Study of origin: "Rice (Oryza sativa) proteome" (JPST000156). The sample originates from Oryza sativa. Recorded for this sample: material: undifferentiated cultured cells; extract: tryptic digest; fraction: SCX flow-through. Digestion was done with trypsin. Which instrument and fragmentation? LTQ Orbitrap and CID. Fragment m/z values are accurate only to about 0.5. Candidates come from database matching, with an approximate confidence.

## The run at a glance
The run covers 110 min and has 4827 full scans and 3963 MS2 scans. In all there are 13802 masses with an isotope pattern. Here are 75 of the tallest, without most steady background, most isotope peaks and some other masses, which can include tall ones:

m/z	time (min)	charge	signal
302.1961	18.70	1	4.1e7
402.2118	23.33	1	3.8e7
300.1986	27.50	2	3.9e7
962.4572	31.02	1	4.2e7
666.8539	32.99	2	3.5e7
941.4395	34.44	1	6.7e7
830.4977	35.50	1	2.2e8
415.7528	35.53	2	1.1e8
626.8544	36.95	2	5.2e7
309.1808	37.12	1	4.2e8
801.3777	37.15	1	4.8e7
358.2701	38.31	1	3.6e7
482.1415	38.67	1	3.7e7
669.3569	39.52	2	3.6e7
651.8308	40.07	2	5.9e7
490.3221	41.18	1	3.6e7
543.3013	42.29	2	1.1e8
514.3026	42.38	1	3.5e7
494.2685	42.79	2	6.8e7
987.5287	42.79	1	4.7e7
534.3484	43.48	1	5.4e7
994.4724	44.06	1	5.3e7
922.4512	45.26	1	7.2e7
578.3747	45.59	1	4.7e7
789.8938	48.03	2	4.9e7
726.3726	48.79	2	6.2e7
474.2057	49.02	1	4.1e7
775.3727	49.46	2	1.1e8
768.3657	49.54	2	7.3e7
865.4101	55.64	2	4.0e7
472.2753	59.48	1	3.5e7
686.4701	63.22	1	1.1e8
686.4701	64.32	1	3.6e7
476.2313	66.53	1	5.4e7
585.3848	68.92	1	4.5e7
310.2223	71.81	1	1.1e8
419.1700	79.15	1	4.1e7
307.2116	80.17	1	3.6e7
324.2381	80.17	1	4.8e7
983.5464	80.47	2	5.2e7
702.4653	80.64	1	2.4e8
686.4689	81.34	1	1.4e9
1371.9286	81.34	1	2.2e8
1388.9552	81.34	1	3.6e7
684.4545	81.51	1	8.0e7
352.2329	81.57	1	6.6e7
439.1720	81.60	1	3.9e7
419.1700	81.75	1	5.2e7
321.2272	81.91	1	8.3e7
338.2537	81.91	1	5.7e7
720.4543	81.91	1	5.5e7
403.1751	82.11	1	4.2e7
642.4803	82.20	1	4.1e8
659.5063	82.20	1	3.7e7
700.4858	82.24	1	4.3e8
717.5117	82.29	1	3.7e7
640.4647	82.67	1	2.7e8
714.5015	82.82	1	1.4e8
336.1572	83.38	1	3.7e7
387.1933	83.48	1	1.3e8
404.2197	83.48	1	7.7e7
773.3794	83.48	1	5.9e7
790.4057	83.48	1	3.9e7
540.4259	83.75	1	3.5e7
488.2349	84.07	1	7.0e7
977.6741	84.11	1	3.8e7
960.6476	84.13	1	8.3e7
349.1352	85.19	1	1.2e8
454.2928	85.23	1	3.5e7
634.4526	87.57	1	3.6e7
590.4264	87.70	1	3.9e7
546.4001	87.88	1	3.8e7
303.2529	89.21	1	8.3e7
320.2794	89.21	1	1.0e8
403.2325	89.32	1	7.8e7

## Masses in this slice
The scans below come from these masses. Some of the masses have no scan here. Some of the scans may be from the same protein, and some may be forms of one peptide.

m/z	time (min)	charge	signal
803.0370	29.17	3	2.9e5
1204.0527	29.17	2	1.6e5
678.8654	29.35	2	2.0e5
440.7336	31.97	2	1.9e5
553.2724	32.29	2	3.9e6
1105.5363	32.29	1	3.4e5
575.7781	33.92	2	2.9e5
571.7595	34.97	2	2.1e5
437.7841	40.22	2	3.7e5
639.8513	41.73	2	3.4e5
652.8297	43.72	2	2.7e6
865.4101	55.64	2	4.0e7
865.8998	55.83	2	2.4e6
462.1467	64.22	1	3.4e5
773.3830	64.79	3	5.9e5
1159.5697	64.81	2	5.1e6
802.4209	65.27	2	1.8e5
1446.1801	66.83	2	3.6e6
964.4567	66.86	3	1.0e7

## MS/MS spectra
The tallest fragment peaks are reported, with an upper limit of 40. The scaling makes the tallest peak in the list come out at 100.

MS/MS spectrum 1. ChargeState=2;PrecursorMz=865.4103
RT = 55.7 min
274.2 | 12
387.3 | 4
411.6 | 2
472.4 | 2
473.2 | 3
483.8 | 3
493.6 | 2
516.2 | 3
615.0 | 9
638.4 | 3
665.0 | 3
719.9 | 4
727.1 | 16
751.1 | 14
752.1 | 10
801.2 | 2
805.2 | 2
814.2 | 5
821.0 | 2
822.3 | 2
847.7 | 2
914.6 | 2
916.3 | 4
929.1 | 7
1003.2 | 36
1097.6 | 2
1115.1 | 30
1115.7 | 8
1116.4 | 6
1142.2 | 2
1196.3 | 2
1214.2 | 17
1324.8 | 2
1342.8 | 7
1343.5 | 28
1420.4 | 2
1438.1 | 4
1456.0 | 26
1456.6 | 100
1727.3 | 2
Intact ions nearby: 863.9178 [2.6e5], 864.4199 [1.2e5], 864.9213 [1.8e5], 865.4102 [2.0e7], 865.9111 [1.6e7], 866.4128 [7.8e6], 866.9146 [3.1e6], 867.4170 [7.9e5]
Match: DLQQEISDGEVEIPSA
ID confidence: confident, 99%
Protein: Os04g0598200 protein (Os04g0598200, A0A5S6RBU0)
Annotated peaks:
274.2 | 12 y3+
387.3 | 4 y4+
411.6 | 2 ?
472.4 | 2 ?
473.2 | 3 ?
483.8 | 3 ?
493.6 | 2 ?
516.2 | 3 y5+
615.0 | 9 y6+
638.4 | 3 ?
665.0 | 3 ?
719.9 | 4 ?
727.1 | 16 b6+
751.1 | 14 ?
752.1 | 10 ?
801.2 | 2 y8+
805.2 | 2 ?
814.2 | 5 b7+
821.0 | 2 ?
822.3 | 2 ?
847.7 | 2 ?
914.6 | 2 ?
916.3 | 4 y9+
929.1 | 7 b8+
1003.2 | 36 y10+
1097.6 | 2 ?
1115.1 | 30 b10+
1115.7 | 8 ?
1116.4 | 6 y11+
1142.2 | 2 ?
1196.3 | 2 b11-H2O+
1214.2 | 17 b11+
1324.8 | 2 ?
1342.8 | 7 ?
1343.5 | 28 b12+
1420.4 | 2 ?
1438.1 | 4 ?
1456.0 | 26 ?
1456.6 | 100 b13+
1727.3 | 2 ?

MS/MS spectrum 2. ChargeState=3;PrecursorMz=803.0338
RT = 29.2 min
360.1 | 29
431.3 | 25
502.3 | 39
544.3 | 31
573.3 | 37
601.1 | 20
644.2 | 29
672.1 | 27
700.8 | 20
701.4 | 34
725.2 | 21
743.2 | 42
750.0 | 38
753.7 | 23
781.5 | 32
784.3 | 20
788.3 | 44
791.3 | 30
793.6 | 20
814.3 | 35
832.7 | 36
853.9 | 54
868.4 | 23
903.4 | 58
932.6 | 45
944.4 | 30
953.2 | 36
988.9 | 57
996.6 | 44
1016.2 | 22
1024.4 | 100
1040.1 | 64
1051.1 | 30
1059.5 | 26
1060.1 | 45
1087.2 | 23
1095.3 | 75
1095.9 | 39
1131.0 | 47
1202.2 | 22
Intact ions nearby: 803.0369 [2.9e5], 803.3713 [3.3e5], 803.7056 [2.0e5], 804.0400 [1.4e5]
Match: SAAVSGAGAAASDADSSGADSGAAAAAAAK
ID confidence: confident, 99%
Protein: C2 domain-containing protein (OsJ_24910, A3BLL8)
Annotated peaks:
360.1 | 29 y4+
431.3 | 25 y5+
502.3 | 39 y6+
544.3 | 31 b7+
573.3 | 37 y7+
601.1 | 20 ?
644.2 | 29 ?
672.1 | 27 ?
700.8 | 20 ?
701.4 | 34 y9+
725.2 | 21 ?
743.2 | 42 b10+
750.0 | 38 ?
753.7 | 23 y18++
781.5 | 32 ?
784.3 | 20 ?
788.3 | 44 y10+
791.3 | 30 ?
793.6 | 20 ?
814.3 | 35 b11+
832.7 | 36 y20++
853.9 | 54 b21++
868.4 | 23 y21++
903.4 | 58 y11+
932.6 | 45 y23++
944.4 | 30 b24-H2O++
953.2 | 36 b24++
988.9 | 57 b25++
996.6 | 44 y25++
1016.2 | 22 ?
1024.4 | 100 b26++
1040.1 | 64 y26++
1051.1 | 30 b27-H2O++
1059.5 | 26 a14+
1060.1 | 45 b27++
1087.2 | 23 ?
1095.3 | 75 b28++
1095.9 | 39 ?
1131.0 | 47 b29++
1202.2 | 22 ?

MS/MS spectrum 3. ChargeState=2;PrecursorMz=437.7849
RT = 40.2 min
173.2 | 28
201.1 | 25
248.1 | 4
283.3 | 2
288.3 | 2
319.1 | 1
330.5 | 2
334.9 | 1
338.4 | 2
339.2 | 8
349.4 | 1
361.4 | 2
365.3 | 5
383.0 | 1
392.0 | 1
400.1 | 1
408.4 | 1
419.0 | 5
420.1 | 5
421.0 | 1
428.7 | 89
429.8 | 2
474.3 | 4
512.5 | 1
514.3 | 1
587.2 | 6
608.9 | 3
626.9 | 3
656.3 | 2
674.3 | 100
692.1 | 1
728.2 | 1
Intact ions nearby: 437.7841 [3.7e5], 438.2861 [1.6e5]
Match: SLSILLTK
ID confidence: confident, 99%
Protein: Os06g0231300 protein (Os06g0231300, A3B9X9)
Annotated peaks:
173.2 | 28 a2+
201.1 | 25 b2+
248.1 | 4 y2+
283.3 | 2 ?
288.3 | 2 ?
319.1 | 1 ?
330.5 | 2 ?
334.9 | 1 ?
338.4 | 2 ?
339.2 | 8 ?
349.4 | 1 ?
361.4 | 2 y3+
365.3 | 5 ?
383.0 | 1 ?
392.0 | 1 ?
400.1 | 1 ?
408.4 | 1 ?
419.0 | 5 ?
420.1 | 5 ?
421.0 | 1 ?
428.7 | 89 p-H2O++
429.8 | 2 ?
474.3 | 4 y4+
512.5 | 1 ?
514.3 | 1 ?
587.2 | 6 y5+
608.9 | 3 ?
626.9 | 3 ?
656.3 | 2 y6-H2O+
674.3 | 100 y6+
692.1 | 1 ?
728.2 | 1 ?

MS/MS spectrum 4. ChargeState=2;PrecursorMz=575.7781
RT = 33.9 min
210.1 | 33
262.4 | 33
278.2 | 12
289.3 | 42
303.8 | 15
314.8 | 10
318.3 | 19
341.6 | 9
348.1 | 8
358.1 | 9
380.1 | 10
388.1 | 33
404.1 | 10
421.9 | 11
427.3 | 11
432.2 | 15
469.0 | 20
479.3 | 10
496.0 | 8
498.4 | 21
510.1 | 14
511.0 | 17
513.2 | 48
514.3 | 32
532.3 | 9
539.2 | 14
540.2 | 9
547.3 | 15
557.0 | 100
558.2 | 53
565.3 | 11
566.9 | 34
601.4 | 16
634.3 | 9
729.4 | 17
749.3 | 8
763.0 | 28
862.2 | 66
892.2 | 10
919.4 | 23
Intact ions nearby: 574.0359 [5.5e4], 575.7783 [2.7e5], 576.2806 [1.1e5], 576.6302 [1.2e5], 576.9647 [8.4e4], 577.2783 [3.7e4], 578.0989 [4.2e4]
Match: [+42.0106]-SEYQNVVGGR
ID confidence: probable, 95%
Protein: Uncharacterized protein (OsJ_08213, B9F2H0)
Annotated peaks:
210.1 | 33 ?
262.4 | 33 ?
278.2 | 12 ?
289.3 | 42 y3+
303.8 | 15 ?
314.8 | 10 ?
318.3 | 19 ?
341.6 | 9 ?
348.1 | 8 ?
358.1 | 9 ?
380.1 | 10 ?
388.1 | 33 y4+
404.1 | 10 b3-H2O+
421.9 | 11 b3+
427.3 | 11 ?
432.2 | 15 ?
469.0 | 20 ?
479.3 | 10 ?
496.0 | 8 ?
498.4 | 21 ?
510.1 | 14 ?
511.0 | 17 ?
513.2 | 48 ?
514.3 | 32 ?
532.3 | 9 b4-H2O+
539.2 | 14 ?
540.2 | 9 ?
547.3 | 15 ?
557.0 | 100 ?
558.2 | 53 ?
565.3 | 11 ?
566.9 | 34 p-H2O++
601.4 | 16 y6+
634.3 | 9 ?
729.4 | 17 y7+
749.3 | 8 ?
763.0 | 28 ?
862.2 | 66 b7+
892.2 | 10 ?
919.4 | 23 b8+

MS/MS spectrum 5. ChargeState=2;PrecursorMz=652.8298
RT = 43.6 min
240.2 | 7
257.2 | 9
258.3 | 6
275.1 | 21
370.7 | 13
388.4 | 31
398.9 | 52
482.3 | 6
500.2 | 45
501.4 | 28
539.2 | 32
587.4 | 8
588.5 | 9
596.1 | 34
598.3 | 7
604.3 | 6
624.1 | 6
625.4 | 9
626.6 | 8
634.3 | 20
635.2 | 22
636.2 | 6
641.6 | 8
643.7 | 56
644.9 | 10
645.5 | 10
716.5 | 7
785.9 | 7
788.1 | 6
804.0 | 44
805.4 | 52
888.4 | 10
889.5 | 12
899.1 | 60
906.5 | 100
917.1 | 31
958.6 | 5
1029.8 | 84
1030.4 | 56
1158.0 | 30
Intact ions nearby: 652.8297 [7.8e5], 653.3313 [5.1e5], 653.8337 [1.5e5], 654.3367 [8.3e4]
Match: [+42.0106]-AGDITC[+57.0215]GSLLQK
ID confidence: confident, 99%
Protein: Os06g0308300 protein (Os06g0308300, Q5Z4M1)
Annotated peaks:
240.2 | 7 ?
257.2 | 9 y2-H2O+
258.3 | 6 ?
275.1 | 21 y2+
370.7 | 13 ?
388.4 | 31 y3+
398.9 | 52 b4+
482.3 | 6 b5-H2O+
500.2 | 45 b5+
501.4 | 28 ?
539.2 | 32 ?
587.4 | 8 y11-H2O++
588.5 | 9 y5+
596.1 | 34 y11++
598.3 | 7 ?
604.3 | 6 ?
624.1 | 6 ?
625.4 | 9 ?
626.6 | 8 ?
634.3 | 20 ?
635.2 | 22 ?
636.2 | 6 ?
641.6 | 8 ?
643.7 | 56 p-H2O++
644.9 | 10 ?
645.5 | 10 y6+
716.5 | 7 ?
785.9 | 7 ?
788.1 | 6 ?
804.0 | 44 b8+
805.4 | 52 y7+
888.4 | 10 y8-H2O+
889.5 | 12 y8-NH3+ or a9+
899.1 | 60 ?
906.5 | 100 y8+
917.1 | 31 ?
958.6 | 5 ?
1029.8 | 84 ?
1030.4 | 56 b10+
1158.0 | 30 ?

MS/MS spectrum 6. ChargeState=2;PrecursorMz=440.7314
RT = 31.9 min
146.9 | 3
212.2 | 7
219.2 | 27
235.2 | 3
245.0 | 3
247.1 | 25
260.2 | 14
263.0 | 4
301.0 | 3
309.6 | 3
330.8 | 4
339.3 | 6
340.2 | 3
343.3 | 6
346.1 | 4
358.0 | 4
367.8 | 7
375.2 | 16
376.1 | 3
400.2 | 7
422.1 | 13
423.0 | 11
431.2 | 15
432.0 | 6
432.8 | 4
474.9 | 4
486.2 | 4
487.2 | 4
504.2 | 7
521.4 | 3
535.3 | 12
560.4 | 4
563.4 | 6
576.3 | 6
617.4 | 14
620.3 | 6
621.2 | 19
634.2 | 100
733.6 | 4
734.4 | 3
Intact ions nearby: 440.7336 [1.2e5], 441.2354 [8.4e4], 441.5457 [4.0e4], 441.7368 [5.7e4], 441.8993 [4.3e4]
Match: FVVC[+57.0215]DIK
ID confidence: probable, 90%
Protein: Os06g0231300 protein (Os06g0231300, A3B9X9)
Annotated peaks:
146.9 | 3 y1+
212.2 | 7 ?
219.2 | 27 a2+
235.2 | 3 ?
245.0 | 3 ?
247.1 | 25 b2+
260.2 | 14 y2+
263.0 | 4 ?
301.0 | 3 ?
309.6 | 3 ?
330.8 | 4 ?
339.3 | 6 ?
340.2 | 3 ?
343.3 | 6 ?
346.1 | 4 b3+
358.0 | 4 ?
367.8 | 7 ?
375.2 | 16 y3+
376.1 | 3 y3+ iso1
400.2 | 7 ?
422.1 | 13 ?
423.0 | 11 ?
431.2 | 15 ?
432.0 | 6 ?
432.8 | 4 ?
474.9 | 4 ?
486.2 | 4 ?
487.2 | 4 ?
504.2 | 7 ?
521.4 | 3 ?
535.3 | 12 y4+
560.4 | 4 ?
563.4 | 6 ?
576.3 | 6 ?
617.4 | 14 y5-NH3+
620.3 | 6 ?
621.2 | 19 b5+
634.2 | 100 y5+
733.6 | 4 ?
734.4 | 3 ?

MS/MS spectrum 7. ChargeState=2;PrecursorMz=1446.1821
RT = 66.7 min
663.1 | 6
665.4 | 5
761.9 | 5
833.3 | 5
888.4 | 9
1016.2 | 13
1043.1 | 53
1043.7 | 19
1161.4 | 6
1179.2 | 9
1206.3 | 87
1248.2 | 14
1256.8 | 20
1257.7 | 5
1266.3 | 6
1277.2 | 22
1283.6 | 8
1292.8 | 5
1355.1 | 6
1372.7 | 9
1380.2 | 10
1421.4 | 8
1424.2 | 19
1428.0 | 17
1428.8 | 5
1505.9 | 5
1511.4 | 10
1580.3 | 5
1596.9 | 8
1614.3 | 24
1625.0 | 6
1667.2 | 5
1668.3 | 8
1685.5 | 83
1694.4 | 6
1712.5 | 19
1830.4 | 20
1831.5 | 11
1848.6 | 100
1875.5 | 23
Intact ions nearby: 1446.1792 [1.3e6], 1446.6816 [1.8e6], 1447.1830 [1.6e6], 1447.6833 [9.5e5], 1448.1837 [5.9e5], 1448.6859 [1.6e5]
Match: LGPSEAVSFQYSNSFAYPLAVANVAC[+57.0215]E
ID confidence: probable, 90%
Protein: TPD1 protein homolog 1B (TDL1B, Q8S6P9)
Annotated peaks:
663.1 | 6 y6+
665.4 | 5 ?
761.9 | 5 y7+
833.3 | 5 ?
888.4 | 9 b9+
1016.2 | 13 b10+
1043.1 | 53 y10+
1043.7 | 19 ?
1161.4 | 6 b11-H2O+
1179.2 | 9 b11+
1206.3 | 87 y11+
1248.2 | 14 b12-H2O+
1256.8 | 20 ?
1257.7 | 5 ?
1266.3 | 6 b12+
1277.2 | 22 y12+
1283.6 | 8 ?
1292.8 | 5 ?
1355.1 | 6 ?
1372.7 | 9 ?
1380.2 | 10 b13+
1421.4 | 8 ?
1424.2 | 19 y13+
1428.0 | 17 ?
1428.8 | 5 ?
1505.9 | 5 ?
1511.4 | 10 y14+
1580.3 | 5 ?
1596.9 | 8 ?
1614.3 | 24 b15+
1625.0 | 6 ?
1667.2 | 5 ?
1668.3 | 8 b16-NH3+
1685.5 | 83 b16+
1694.4 | 6 y16-H2O+
1712.5 | 19 y16+
1830.4 | 20 b17-H2O+
1831.5 | 11 ?
1848.6 | 100 b17+
1875.5 | 23 y17+

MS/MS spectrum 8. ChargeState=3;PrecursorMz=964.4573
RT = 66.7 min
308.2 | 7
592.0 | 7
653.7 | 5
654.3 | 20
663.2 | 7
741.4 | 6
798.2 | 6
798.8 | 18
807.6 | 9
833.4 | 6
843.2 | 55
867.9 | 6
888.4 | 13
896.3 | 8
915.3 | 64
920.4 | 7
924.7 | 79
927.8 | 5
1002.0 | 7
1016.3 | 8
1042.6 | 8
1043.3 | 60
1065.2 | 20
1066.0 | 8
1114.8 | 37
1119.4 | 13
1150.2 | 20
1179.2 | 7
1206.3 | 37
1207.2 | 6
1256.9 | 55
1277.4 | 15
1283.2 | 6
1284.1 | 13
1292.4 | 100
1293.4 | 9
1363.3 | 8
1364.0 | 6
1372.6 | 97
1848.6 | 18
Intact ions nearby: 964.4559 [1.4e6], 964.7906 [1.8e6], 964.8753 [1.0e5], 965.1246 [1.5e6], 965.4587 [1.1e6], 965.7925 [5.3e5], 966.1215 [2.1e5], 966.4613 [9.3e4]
Same neutral mass as scan 7, in a different charge state and at about the same time. Recurring here: that scan's b9+, b10+, b11+, b17+, y6+, y10+, y11+ and y12+.
Match: LGPSEAVSFQYSNSFAYPLAVANVAC[+57.0215]E
ID confidence: probable, 90%
Protein: TPD1 protein homolog 1B (TDL1B, Q8S6P9)
Annotated peaks:
308.2 | 7 ?
592.0 | 7 y5+
653.7 | 5 ?
654.3 | 20 b7+
663.2 | 7 y6+
741.4 | 6 b8+
798.2 | 6 ?
798.8 | 18 b15-H2O++
807.6 | 9 b15++
833.4 | 6 y8+
843.2 | 55 b16++
867.9 | 6 ?
888.4 | 13 b9+
896.3 | 8 ?
915.3 | 64 ?
920.4 | 7 ?
924.7 | 79 b17++
927.8 | 5 ?
1002.0 | 7 ?
1016.3 | 8 b10+
1042.6 | 8 ?
1043.3 | 60 y10+
1065.2 | 20 b20++
1066.0 | 8 ?
1114.8 | 37 b21++
1119.4 | 13 y20++
1150.2 | 20 b22++
1179.2 | 7 b11+
1206.3 | 37 y11+
1207.2 | 6 y11+ iso1
1256.9 | 55 b24++
1277.4 | 15 y12+
1283.2 | 6 ?
1284.1 | 13 b25-NH3++ or b25-H2O++
1292.4 | 100 b25++
1293.4 | 9 ?
1363.3 | 8 ?
1364.0 | 6 ?
1372.6 | 97 b26++
1848.6 | 18 b17+

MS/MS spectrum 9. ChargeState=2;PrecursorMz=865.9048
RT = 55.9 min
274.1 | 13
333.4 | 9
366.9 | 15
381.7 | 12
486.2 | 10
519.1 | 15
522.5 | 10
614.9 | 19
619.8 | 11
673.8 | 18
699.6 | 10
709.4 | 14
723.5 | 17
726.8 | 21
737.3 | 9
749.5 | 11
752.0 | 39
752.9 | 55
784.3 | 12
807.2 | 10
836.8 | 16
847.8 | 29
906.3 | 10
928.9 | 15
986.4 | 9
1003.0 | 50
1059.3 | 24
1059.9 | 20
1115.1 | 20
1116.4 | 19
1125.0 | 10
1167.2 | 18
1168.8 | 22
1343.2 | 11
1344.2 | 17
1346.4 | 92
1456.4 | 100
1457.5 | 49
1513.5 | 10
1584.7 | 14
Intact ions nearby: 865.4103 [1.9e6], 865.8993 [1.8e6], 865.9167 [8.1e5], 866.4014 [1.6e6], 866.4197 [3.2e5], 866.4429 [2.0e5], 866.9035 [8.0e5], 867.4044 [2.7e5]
Match: DLQQEISDGEVEIPSA selected as M+1
ID confidence: possible, 55%
Protein: Os04g0598200 protein (Os04g0598200, A0A5S6RBU0), if the peptide is right
Annotated peaks:
274.1 | 13 ?
333.4 | 9 ?
366.9 | 15 ?
381.7 | 12 ?
486.2 | 10 ?
519.1 | 15 ?
522.5 | 10 ?
614.9 | 19 y6+
619.8 | 11 ?
673.8 | 18 ?
699.6 | 10 ?
709.4 | 14 ?
723.5 | 17 ?
726.8 | 21 ?
737.3 | 9 ?
749.5 | 11 ?
752.0 | 39 ?
752.9 | 55 ?
784.3 | 12 ?
807.2 | 10 ?
836.8 | 16 ?
847.8 | 29 ?
906.3 | 10 ?
928.9 | 15 b8+
986.4 | 9 ?
1003.0 | 50 y10+
1059.3 | 24 ?
1059.9 | 20 ?
1115.1 | 20 b10+
1116.4 | 19 y11+
1125.0 | 10 ?
1167.2 | 18 ?
1168.8 | 22 ?
1343.2 | 11 b12+
1344.2 | 17 ?
1346.4 | 92 ?
1456.4 | 100 b13+
1457.5 | 49 b13+ iso1
1513.5 | 10 ?
1584.7 | 14 ?

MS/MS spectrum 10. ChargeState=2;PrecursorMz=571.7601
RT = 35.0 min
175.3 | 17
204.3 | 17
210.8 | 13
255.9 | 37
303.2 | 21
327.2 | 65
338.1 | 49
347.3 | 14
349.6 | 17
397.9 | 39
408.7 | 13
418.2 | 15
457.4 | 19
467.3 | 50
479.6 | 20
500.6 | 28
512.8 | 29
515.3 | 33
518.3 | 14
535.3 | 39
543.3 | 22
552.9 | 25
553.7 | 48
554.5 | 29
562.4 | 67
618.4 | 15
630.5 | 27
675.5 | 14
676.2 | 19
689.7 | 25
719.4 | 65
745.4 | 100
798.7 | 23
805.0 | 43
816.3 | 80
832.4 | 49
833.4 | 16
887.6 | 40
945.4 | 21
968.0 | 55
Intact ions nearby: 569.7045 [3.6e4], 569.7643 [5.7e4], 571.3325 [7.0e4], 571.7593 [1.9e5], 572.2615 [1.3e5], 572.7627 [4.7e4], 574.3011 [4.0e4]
Match: [+42.0106]-AAAAADYEYR
ID confidence: confident, 99%
Protein: Uncharacterized protein (OsJ_10532, A3AH40)
Annotated peaks:
175.3 | 17 y1+
204.3 | 17 ?
210.8 | 13 ?
255.9 | 37 b3+
303.2 | 21 ?
327.2 | 65 b4+
338.1 | 49 y2+
347.3 | 14 ?
349.6 | 17 ?
397.9 | 39 ?
408.7 | 13 y6++
418.2 | 15 ?
457.4 | 19 ?
467.3 | 50 y3+
479.6 | 20 ?
500.6 | 28 ?
512.8 | 29 ?
515.3 | 33 y9++
518.3 | 14 ?
535.3 | 39 ?
543.3 | 22 ?
552.9 | 25 ?
553.7 | 48 ?
554.5 | 29 ?
562.4 | 67 p-H2O++
618.4 | 15 ?
630.5 | 27 ?
675.5 | 14 ?
676.2 | 19 b7+
689.7 | 25 ?
719.4 | 65 ?
745.4 | 100 y5+
798.7 | 23 ?
805.0 | 43 ?
816.3 | 80 y6+
832.4 | 49 ?
833.4 | 16 ?
887.6 | 40 y7+
945.4 | 21 ?
968.0 | 55 ?

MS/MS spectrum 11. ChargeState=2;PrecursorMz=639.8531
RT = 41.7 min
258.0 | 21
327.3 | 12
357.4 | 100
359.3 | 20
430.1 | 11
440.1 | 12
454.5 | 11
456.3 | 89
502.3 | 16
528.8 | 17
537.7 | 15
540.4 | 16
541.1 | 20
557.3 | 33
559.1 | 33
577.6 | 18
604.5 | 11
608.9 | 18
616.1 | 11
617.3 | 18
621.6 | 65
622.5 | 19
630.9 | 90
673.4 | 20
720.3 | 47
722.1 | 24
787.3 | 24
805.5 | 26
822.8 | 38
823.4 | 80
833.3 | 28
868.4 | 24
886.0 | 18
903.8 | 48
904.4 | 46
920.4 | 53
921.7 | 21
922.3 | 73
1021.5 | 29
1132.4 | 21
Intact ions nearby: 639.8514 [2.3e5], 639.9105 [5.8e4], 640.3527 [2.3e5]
Match: DAATSLYTVPIK
ID confidence: confident, 99%
Protein: Chitinase CLP (CLP, Q8S1V1)
Annotated peaks:
258.0 | 21 b3+
327.3 | 12 ?
357.4 | 100 y3+
359.3 | 20 b4+
430.1 | 11 ?
440.1 | 12 ?
454.5 | 11 ?
456.3 | 89 y4+
502.3 | 16 ?
528.8 | 17 ?
537.7 | 15 ?
540.4 | 16 y5-NH3+
541.1 | 20 b6-H2O+
557.3 | 33 y5+
559.1 | 33 b6+
577.6 | 18 ?
604.5 | 11 ?
608.9 | 18 ?
616.1 | 11 ?
617.3 | 18 ?
621.6 | 65 ?
622.5 | 19 ?
630.9 | 90 p-H2O++
673.4 | 20 ?
720.3 | 47 y6+
722.1 | 24 b7+
787.3 | 24 ?
805.5 | 26 ?
822.8 | 38 ?
823.4 | 80 b8+
833.3 | 28 y7+
868.4 | 24 ?
886.0 | 18 ?
903.8 | 48 ?
904.4 | 46 b9-H2O+
920.4 | 53 y8+
921.7 | 21 ?
922.3 | 73 b9+
1021.5 | 29 y9+
1132.4 | 21 b11+

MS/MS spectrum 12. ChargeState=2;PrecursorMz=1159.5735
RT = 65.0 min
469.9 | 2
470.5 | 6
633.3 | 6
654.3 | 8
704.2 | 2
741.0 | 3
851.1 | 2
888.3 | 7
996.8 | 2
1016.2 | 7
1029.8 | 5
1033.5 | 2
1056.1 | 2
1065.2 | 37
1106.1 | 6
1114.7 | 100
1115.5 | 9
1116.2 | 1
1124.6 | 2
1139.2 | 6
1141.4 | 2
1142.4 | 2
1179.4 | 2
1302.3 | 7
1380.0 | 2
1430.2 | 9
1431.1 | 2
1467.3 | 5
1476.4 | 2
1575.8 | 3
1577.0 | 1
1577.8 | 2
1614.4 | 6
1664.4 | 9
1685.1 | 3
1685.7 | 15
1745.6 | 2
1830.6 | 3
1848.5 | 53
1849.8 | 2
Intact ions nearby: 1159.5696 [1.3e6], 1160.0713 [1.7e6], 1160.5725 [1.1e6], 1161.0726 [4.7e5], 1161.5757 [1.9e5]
Against scan 7, this peptide measures about 573.22 Da lighter. The peaks in common include scan 7's b9+, b10+, b11+, b15+, b16+ and b17+. Moved by the same mass: scan 7's y12+ to 704.2 (y7+ here), y13+ to 851.1 (y8+ here), y16+ to 1139.2 (y11+ here), y17+ to 1302.3 (y12+ here).
Match: LGPSEAVSFQYSNSFAYPLAVA
ID confidence: probable, 90%
Protein: TPD1 protein homolog 1B (TDL1B, Q8S6P9)
Annotated peaks:
469.9 | 2 ?
470.5 | 6 ?
633.3 | 6 ?
654.3 | 8 b7+
704.2 | 2 y7+
741.0 | 3 b8+
851.1 | 2 y8+
888.3 | 7 b9+
996.8 | 2 ?
1016.2 | 7 b10+
1029.8 | 5 ?
1033.5 | 2 ?
1056.1 | 2 ?
1065.2 | 37 ?
1106.1 | 6 ?
1114.7 | 100 ?
1115.5 | 9 ?
1116.2 | 1 ?
1124.6 | 2 ?
1139.2 | 6 y11+
1141.4 | 2 ?
1142.4 | 2 ?
1179.4 | 2 b11+
1302.3 | 7 y12+
1380.0 | 2 ?
1430.2 | 9 y13+
1431.1 | 2 y13+ iso1
1467.3 | 5 b14+
1476.4 | 2 ?
1575.8 | 3 ?
1577.0 | 1 ?
1577.8 | 2 ?
1614.4 | 6 b15+
1664.4 | 9 y15+
1685.1 | 3 ?
1685.7 | 15 b16+
1745.6 | 2 y16-H2O+
1830.6 | 3 b17-H2O+
1848.5 | 53 b17+
1849.8 | 2 ?

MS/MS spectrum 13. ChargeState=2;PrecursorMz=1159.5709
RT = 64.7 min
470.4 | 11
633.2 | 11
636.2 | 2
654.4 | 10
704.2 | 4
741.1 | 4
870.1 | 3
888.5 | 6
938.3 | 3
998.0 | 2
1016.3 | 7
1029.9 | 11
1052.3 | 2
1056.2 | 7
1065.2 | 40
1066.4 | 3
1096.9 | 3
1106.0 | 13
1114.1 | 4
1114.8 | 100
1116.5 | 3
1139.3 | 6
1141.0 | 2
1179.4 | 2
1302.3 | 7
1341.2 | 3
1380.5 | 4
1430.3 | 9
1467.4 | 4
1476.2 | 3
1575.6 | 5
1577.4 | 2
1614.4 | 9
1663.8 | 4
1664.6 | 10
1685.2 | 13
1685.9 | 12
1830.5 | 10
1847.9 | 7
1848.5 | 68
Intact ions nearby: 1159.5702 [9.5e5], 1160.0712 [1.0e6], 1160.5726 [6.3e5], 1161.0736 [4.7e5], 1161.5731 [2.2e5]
The same precursor as scan 12 and at about the same time. Shared peaks include scan 12's b15+, b16+, b17+, y7+, y11+, y12+, y13+ and y15+.
Match: LGPSEAVSFQYSNSFAYPLAVA
ID confidence: confident, 99%
Protein: TPD1 protein homolog 1B (TDL1B, Q8S6P9)
Annotated peaks:
470.4 | 11 y5+
633.2 | 11 y6+
636.2 | 2 b7-H2O+
654.4 | 10 b7+
704.2 | 4 y7+
741.1 | 4 b8+
870.1 | 3 b9-H2O+
888.5 | 6 b9+
938.3 | 3 y9+
998.0 | 2 ?
1016.3 | 7 b10+
1029.9 | 11 ?
1052.3 | 2 y10+
1056.2 | 7 ?
1065.2 | 40 ?
1066.4 | 3 ?
1096.9 | 3 ?
1106.0 | 13 ?
1114.1 | 4 ?
1114.8 | 100 ?
1116.5 | 3 ?
1139.3 | 6 y11+
1141.0 | 2 ?
1179.4 | 2 b11+
1302.3 | 7 y12+
1341.2 | 3 ?
1380.5 | 4 b13+
1430.3 | 9 y13+
1467.4 | 4 b14+
1476.2 | 3 ?
1575.6 | 5 ?
1577.4 | 2 y14+
1614.4 | 9 b15+
1663.8 | 4 ?
1664.6 | 10 y15+
1685.2 | 13 ?
1685.9 | 12 b16+
1830.5 | 10 b17-H2O+
1847.9 | 7 ?
1848.5 | 68 b17+

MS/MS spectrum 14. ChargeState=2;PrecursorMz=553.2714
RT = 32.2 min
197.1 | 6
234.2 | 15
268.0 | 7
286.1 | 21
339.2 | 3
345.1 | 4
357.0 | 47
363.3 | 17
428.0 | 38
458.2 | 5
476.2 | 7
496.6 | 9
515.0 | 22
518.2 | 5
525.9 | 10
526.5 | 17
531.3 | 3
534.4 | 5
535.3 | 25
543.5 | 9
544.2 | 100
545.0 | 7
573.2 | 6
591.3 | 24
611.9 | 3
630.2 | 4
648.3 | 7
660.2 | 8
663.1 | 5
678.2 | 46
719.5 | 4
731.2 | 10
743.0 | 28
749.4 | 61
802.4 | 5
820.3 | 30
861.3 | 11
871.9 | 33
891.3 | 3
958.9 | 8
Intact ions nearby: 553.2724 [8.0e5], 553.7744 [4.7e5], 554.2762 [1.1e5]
Match: [+42.0106]-ATAAASDLESK
ID confidence: confident, 99%
Protein: Protein SGT1 homolog (SGT1, Q0JL44)
Annotated peaks:
197.1 | 6 b2-H2O+
234.2 | 15 y2+
268.0 | 7 b3-H2O+
286.1 | 21 b3+
339.2 | 3 b4-H2O+
345.1 | 4 y3-H2O+
357.0 | 47 b4+
363.3 | 17 y3+
428.0 | 38 b5+
458.2 | 5 y4-H2O+
476.2 | 7 y4+
496.6 | 9 y10++
515.0 | 22 b6+
518.2 | 5 ?
525.9 | 10 ?
526.5 | 17 ?
531.3 | 3 ?
534.4 | 5 ?
535.3 | 25 ?
543.5 | 9 ?
544.2 | 100 p-H2O++
545.0 | 7 ?
573.2 | 6 y5-H2O+
591.3 | 24 y5+
611.9 | 3 ?
630.2 | 4 b7+
648.3 | 7 ?
660.2 | 8 y6-H2O+
663.1 | 5 ?
678.2 | 46 y6+
719.5 | 4 ?
731.2 | 10 y7-H2O+
743.0 | 28 b8+
749.4 | 61 y7+
802.4 | 5 y8-H2O+
820.3 | 30 y8+
861.3 | 11 ?
871.9 | 33 ?
891.3 | 3 y9+
958.9 | 8 ?

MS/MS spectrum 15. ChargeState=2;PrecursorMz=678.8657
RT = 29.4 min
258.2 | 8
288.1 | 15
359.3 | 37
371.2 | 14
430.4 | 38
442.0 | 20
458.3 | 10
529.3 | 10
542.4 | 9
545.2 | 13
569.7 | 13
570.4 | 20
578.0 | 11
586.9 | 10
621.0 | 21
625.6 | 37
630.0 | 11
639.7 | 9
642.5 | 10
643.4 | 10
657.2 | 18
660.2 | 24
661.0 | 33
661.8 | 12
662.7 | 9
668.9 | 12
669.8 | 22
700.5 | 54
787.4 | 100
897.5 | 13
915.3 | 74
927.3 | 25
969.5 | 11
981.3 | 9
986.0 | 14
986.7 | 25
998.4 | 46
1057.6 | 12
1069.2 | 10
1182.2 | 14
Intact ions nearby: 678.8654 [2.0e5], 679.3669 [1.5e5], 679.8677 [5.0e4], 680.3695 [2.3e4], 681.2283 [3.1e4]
Match: LADAAQSGNVAALR
ID confidence: confident, 99%
Protein: Uncharacterized protein (OSJNBa0067N01.19, Q947X8)
Annotated peaks:
258.2 | 8 ?
288.1 | 15 y2+
359.3 | 37 y3+
371.2 | 14 b4+
430.4 | 38 y4+
442.0 | 20 b5+
458.3 | 10 y9++
529.3 | 10 y5+
542.4 | 9 a6+
545.2 | 13 ?
569.7 | 13 ?
570.4 | 20 b6+
578.0 | 11 ?
586.9 | 10 y12++
621.0 | 21 ?
625.6 | 37 ?
630.0 | 11 ?
639.7 | 9 ?
642.5 | 10 ?
643.4 | 10 ?
657.2 | 18 b7+
660.2 | 24 ?
661.0 | 33 ?
661.8 | 12 ?
662.7 | 9 ?
668.9 | 12 ?
669.8 | 22 p-H2O++
700.5 | 54 y7+
787.4 | 100 y8+
897.5 | 13 y9-H2O+
915.3 | 74 y9+
927.3 | 25 b10+
969.5 | 11 y10-NH3+
981.3 | 9 b11-NH3+
986.0 | 14 ?
986.7 | 25 y10+
998.4 | 46 b11+
1057.6 | 12 y11+
1069.2 | 10 ?
1182.2 | 14 ?

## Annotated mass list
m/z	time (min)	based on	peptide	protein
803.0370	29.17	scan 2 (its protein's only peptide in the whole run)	SAAVSGAGAAASDADSSGADSGAAAAAAAK	C2 domain-containing protein (A3BLL8) (rests on one peptide)
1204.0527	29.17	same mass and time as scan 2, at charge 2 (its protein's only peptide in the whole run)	SAAVSGAGAAASDADSSGADSGAAAAAAAK	C2 domain-containing protein (A3BLL8) (rests on one peptide)
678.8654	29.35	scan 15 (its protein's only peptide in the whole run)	LADAAQSGNVAALR	Uncharacterized protein (Q947X8) (rests on one peptide)
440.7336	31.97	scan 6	FVVC[+57.0215]DIK	Os06g0231300 protein (A3B9X9)
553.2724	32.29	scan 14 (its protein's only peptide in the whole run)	[+42.0106]-ATAAASDLESK	SGT1 (rests on one peptide)
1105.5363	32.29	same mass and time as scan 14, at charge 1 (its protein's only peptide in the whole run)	[+42.0106]-ATAAASDLESK	SGT1 (rests on one peptide)
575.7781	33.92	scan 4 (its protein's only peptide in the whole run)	[+42.0106]-SEYQNVVGGR	Uncharacterized protein (B9F2H0) (rests on one peptide)
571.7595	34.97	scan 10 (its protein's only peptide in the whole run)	[+42.0106]-AAAAADYEYR	Uncharacterized protein (A3AH40) (rests on one peptide)
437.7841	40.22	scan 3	SLSILLTK	Os06g0231300 protein (A3B9X9)
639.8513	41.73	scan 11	DAATSLYTVPIK	CLP
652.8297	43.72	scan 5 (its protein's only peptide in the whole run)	[+42.0106]-AGDITC[+57.0215]GSLLQK	Os06g0308300 protein (Q5Z4M1) (rests on one peptide)
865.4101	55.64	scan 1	DLQQEISDGEVEIPSA	Os04g0598200 protein (A0A5S6RBU0)
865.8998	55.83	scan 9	DLQQEISDGEVEIPSA selected as M+1 (uncertain)	Os04g0598200 protein (A0A5S6RBU0), if the peptide is right
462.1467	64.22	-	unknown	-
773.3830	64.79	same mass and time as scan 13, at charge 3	LGPSEAVSFQYSNSFAYPLAVA	TDL1B
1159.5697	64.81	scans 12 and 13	LGPSEAVSFQYSNSFAYPLAVA	TDL1B
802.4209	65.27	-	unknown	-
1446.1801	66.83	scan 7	LGPSEAVSFQYSNSFAYPLAVANVAC[+57.0215]E	TDL1B
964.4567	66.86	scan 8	LGPSEAVSFQYSNSFAYPLAVANVAC[+57.0215]E	TDL1B

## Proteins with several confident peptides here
- Scans 3 and 6: 2 peptides of Os06g0231300 protein (Os06g0231300, A3B9X9). These scans cover residues 174-180 and 217-224 of its 308 residues.
- Scans 7, 8, 12 and 13: 2 peptides of TPD1 protein homolog 1B (TDL1B, Q8S6P9). These scans cover residues 143-169 of its 169 residues.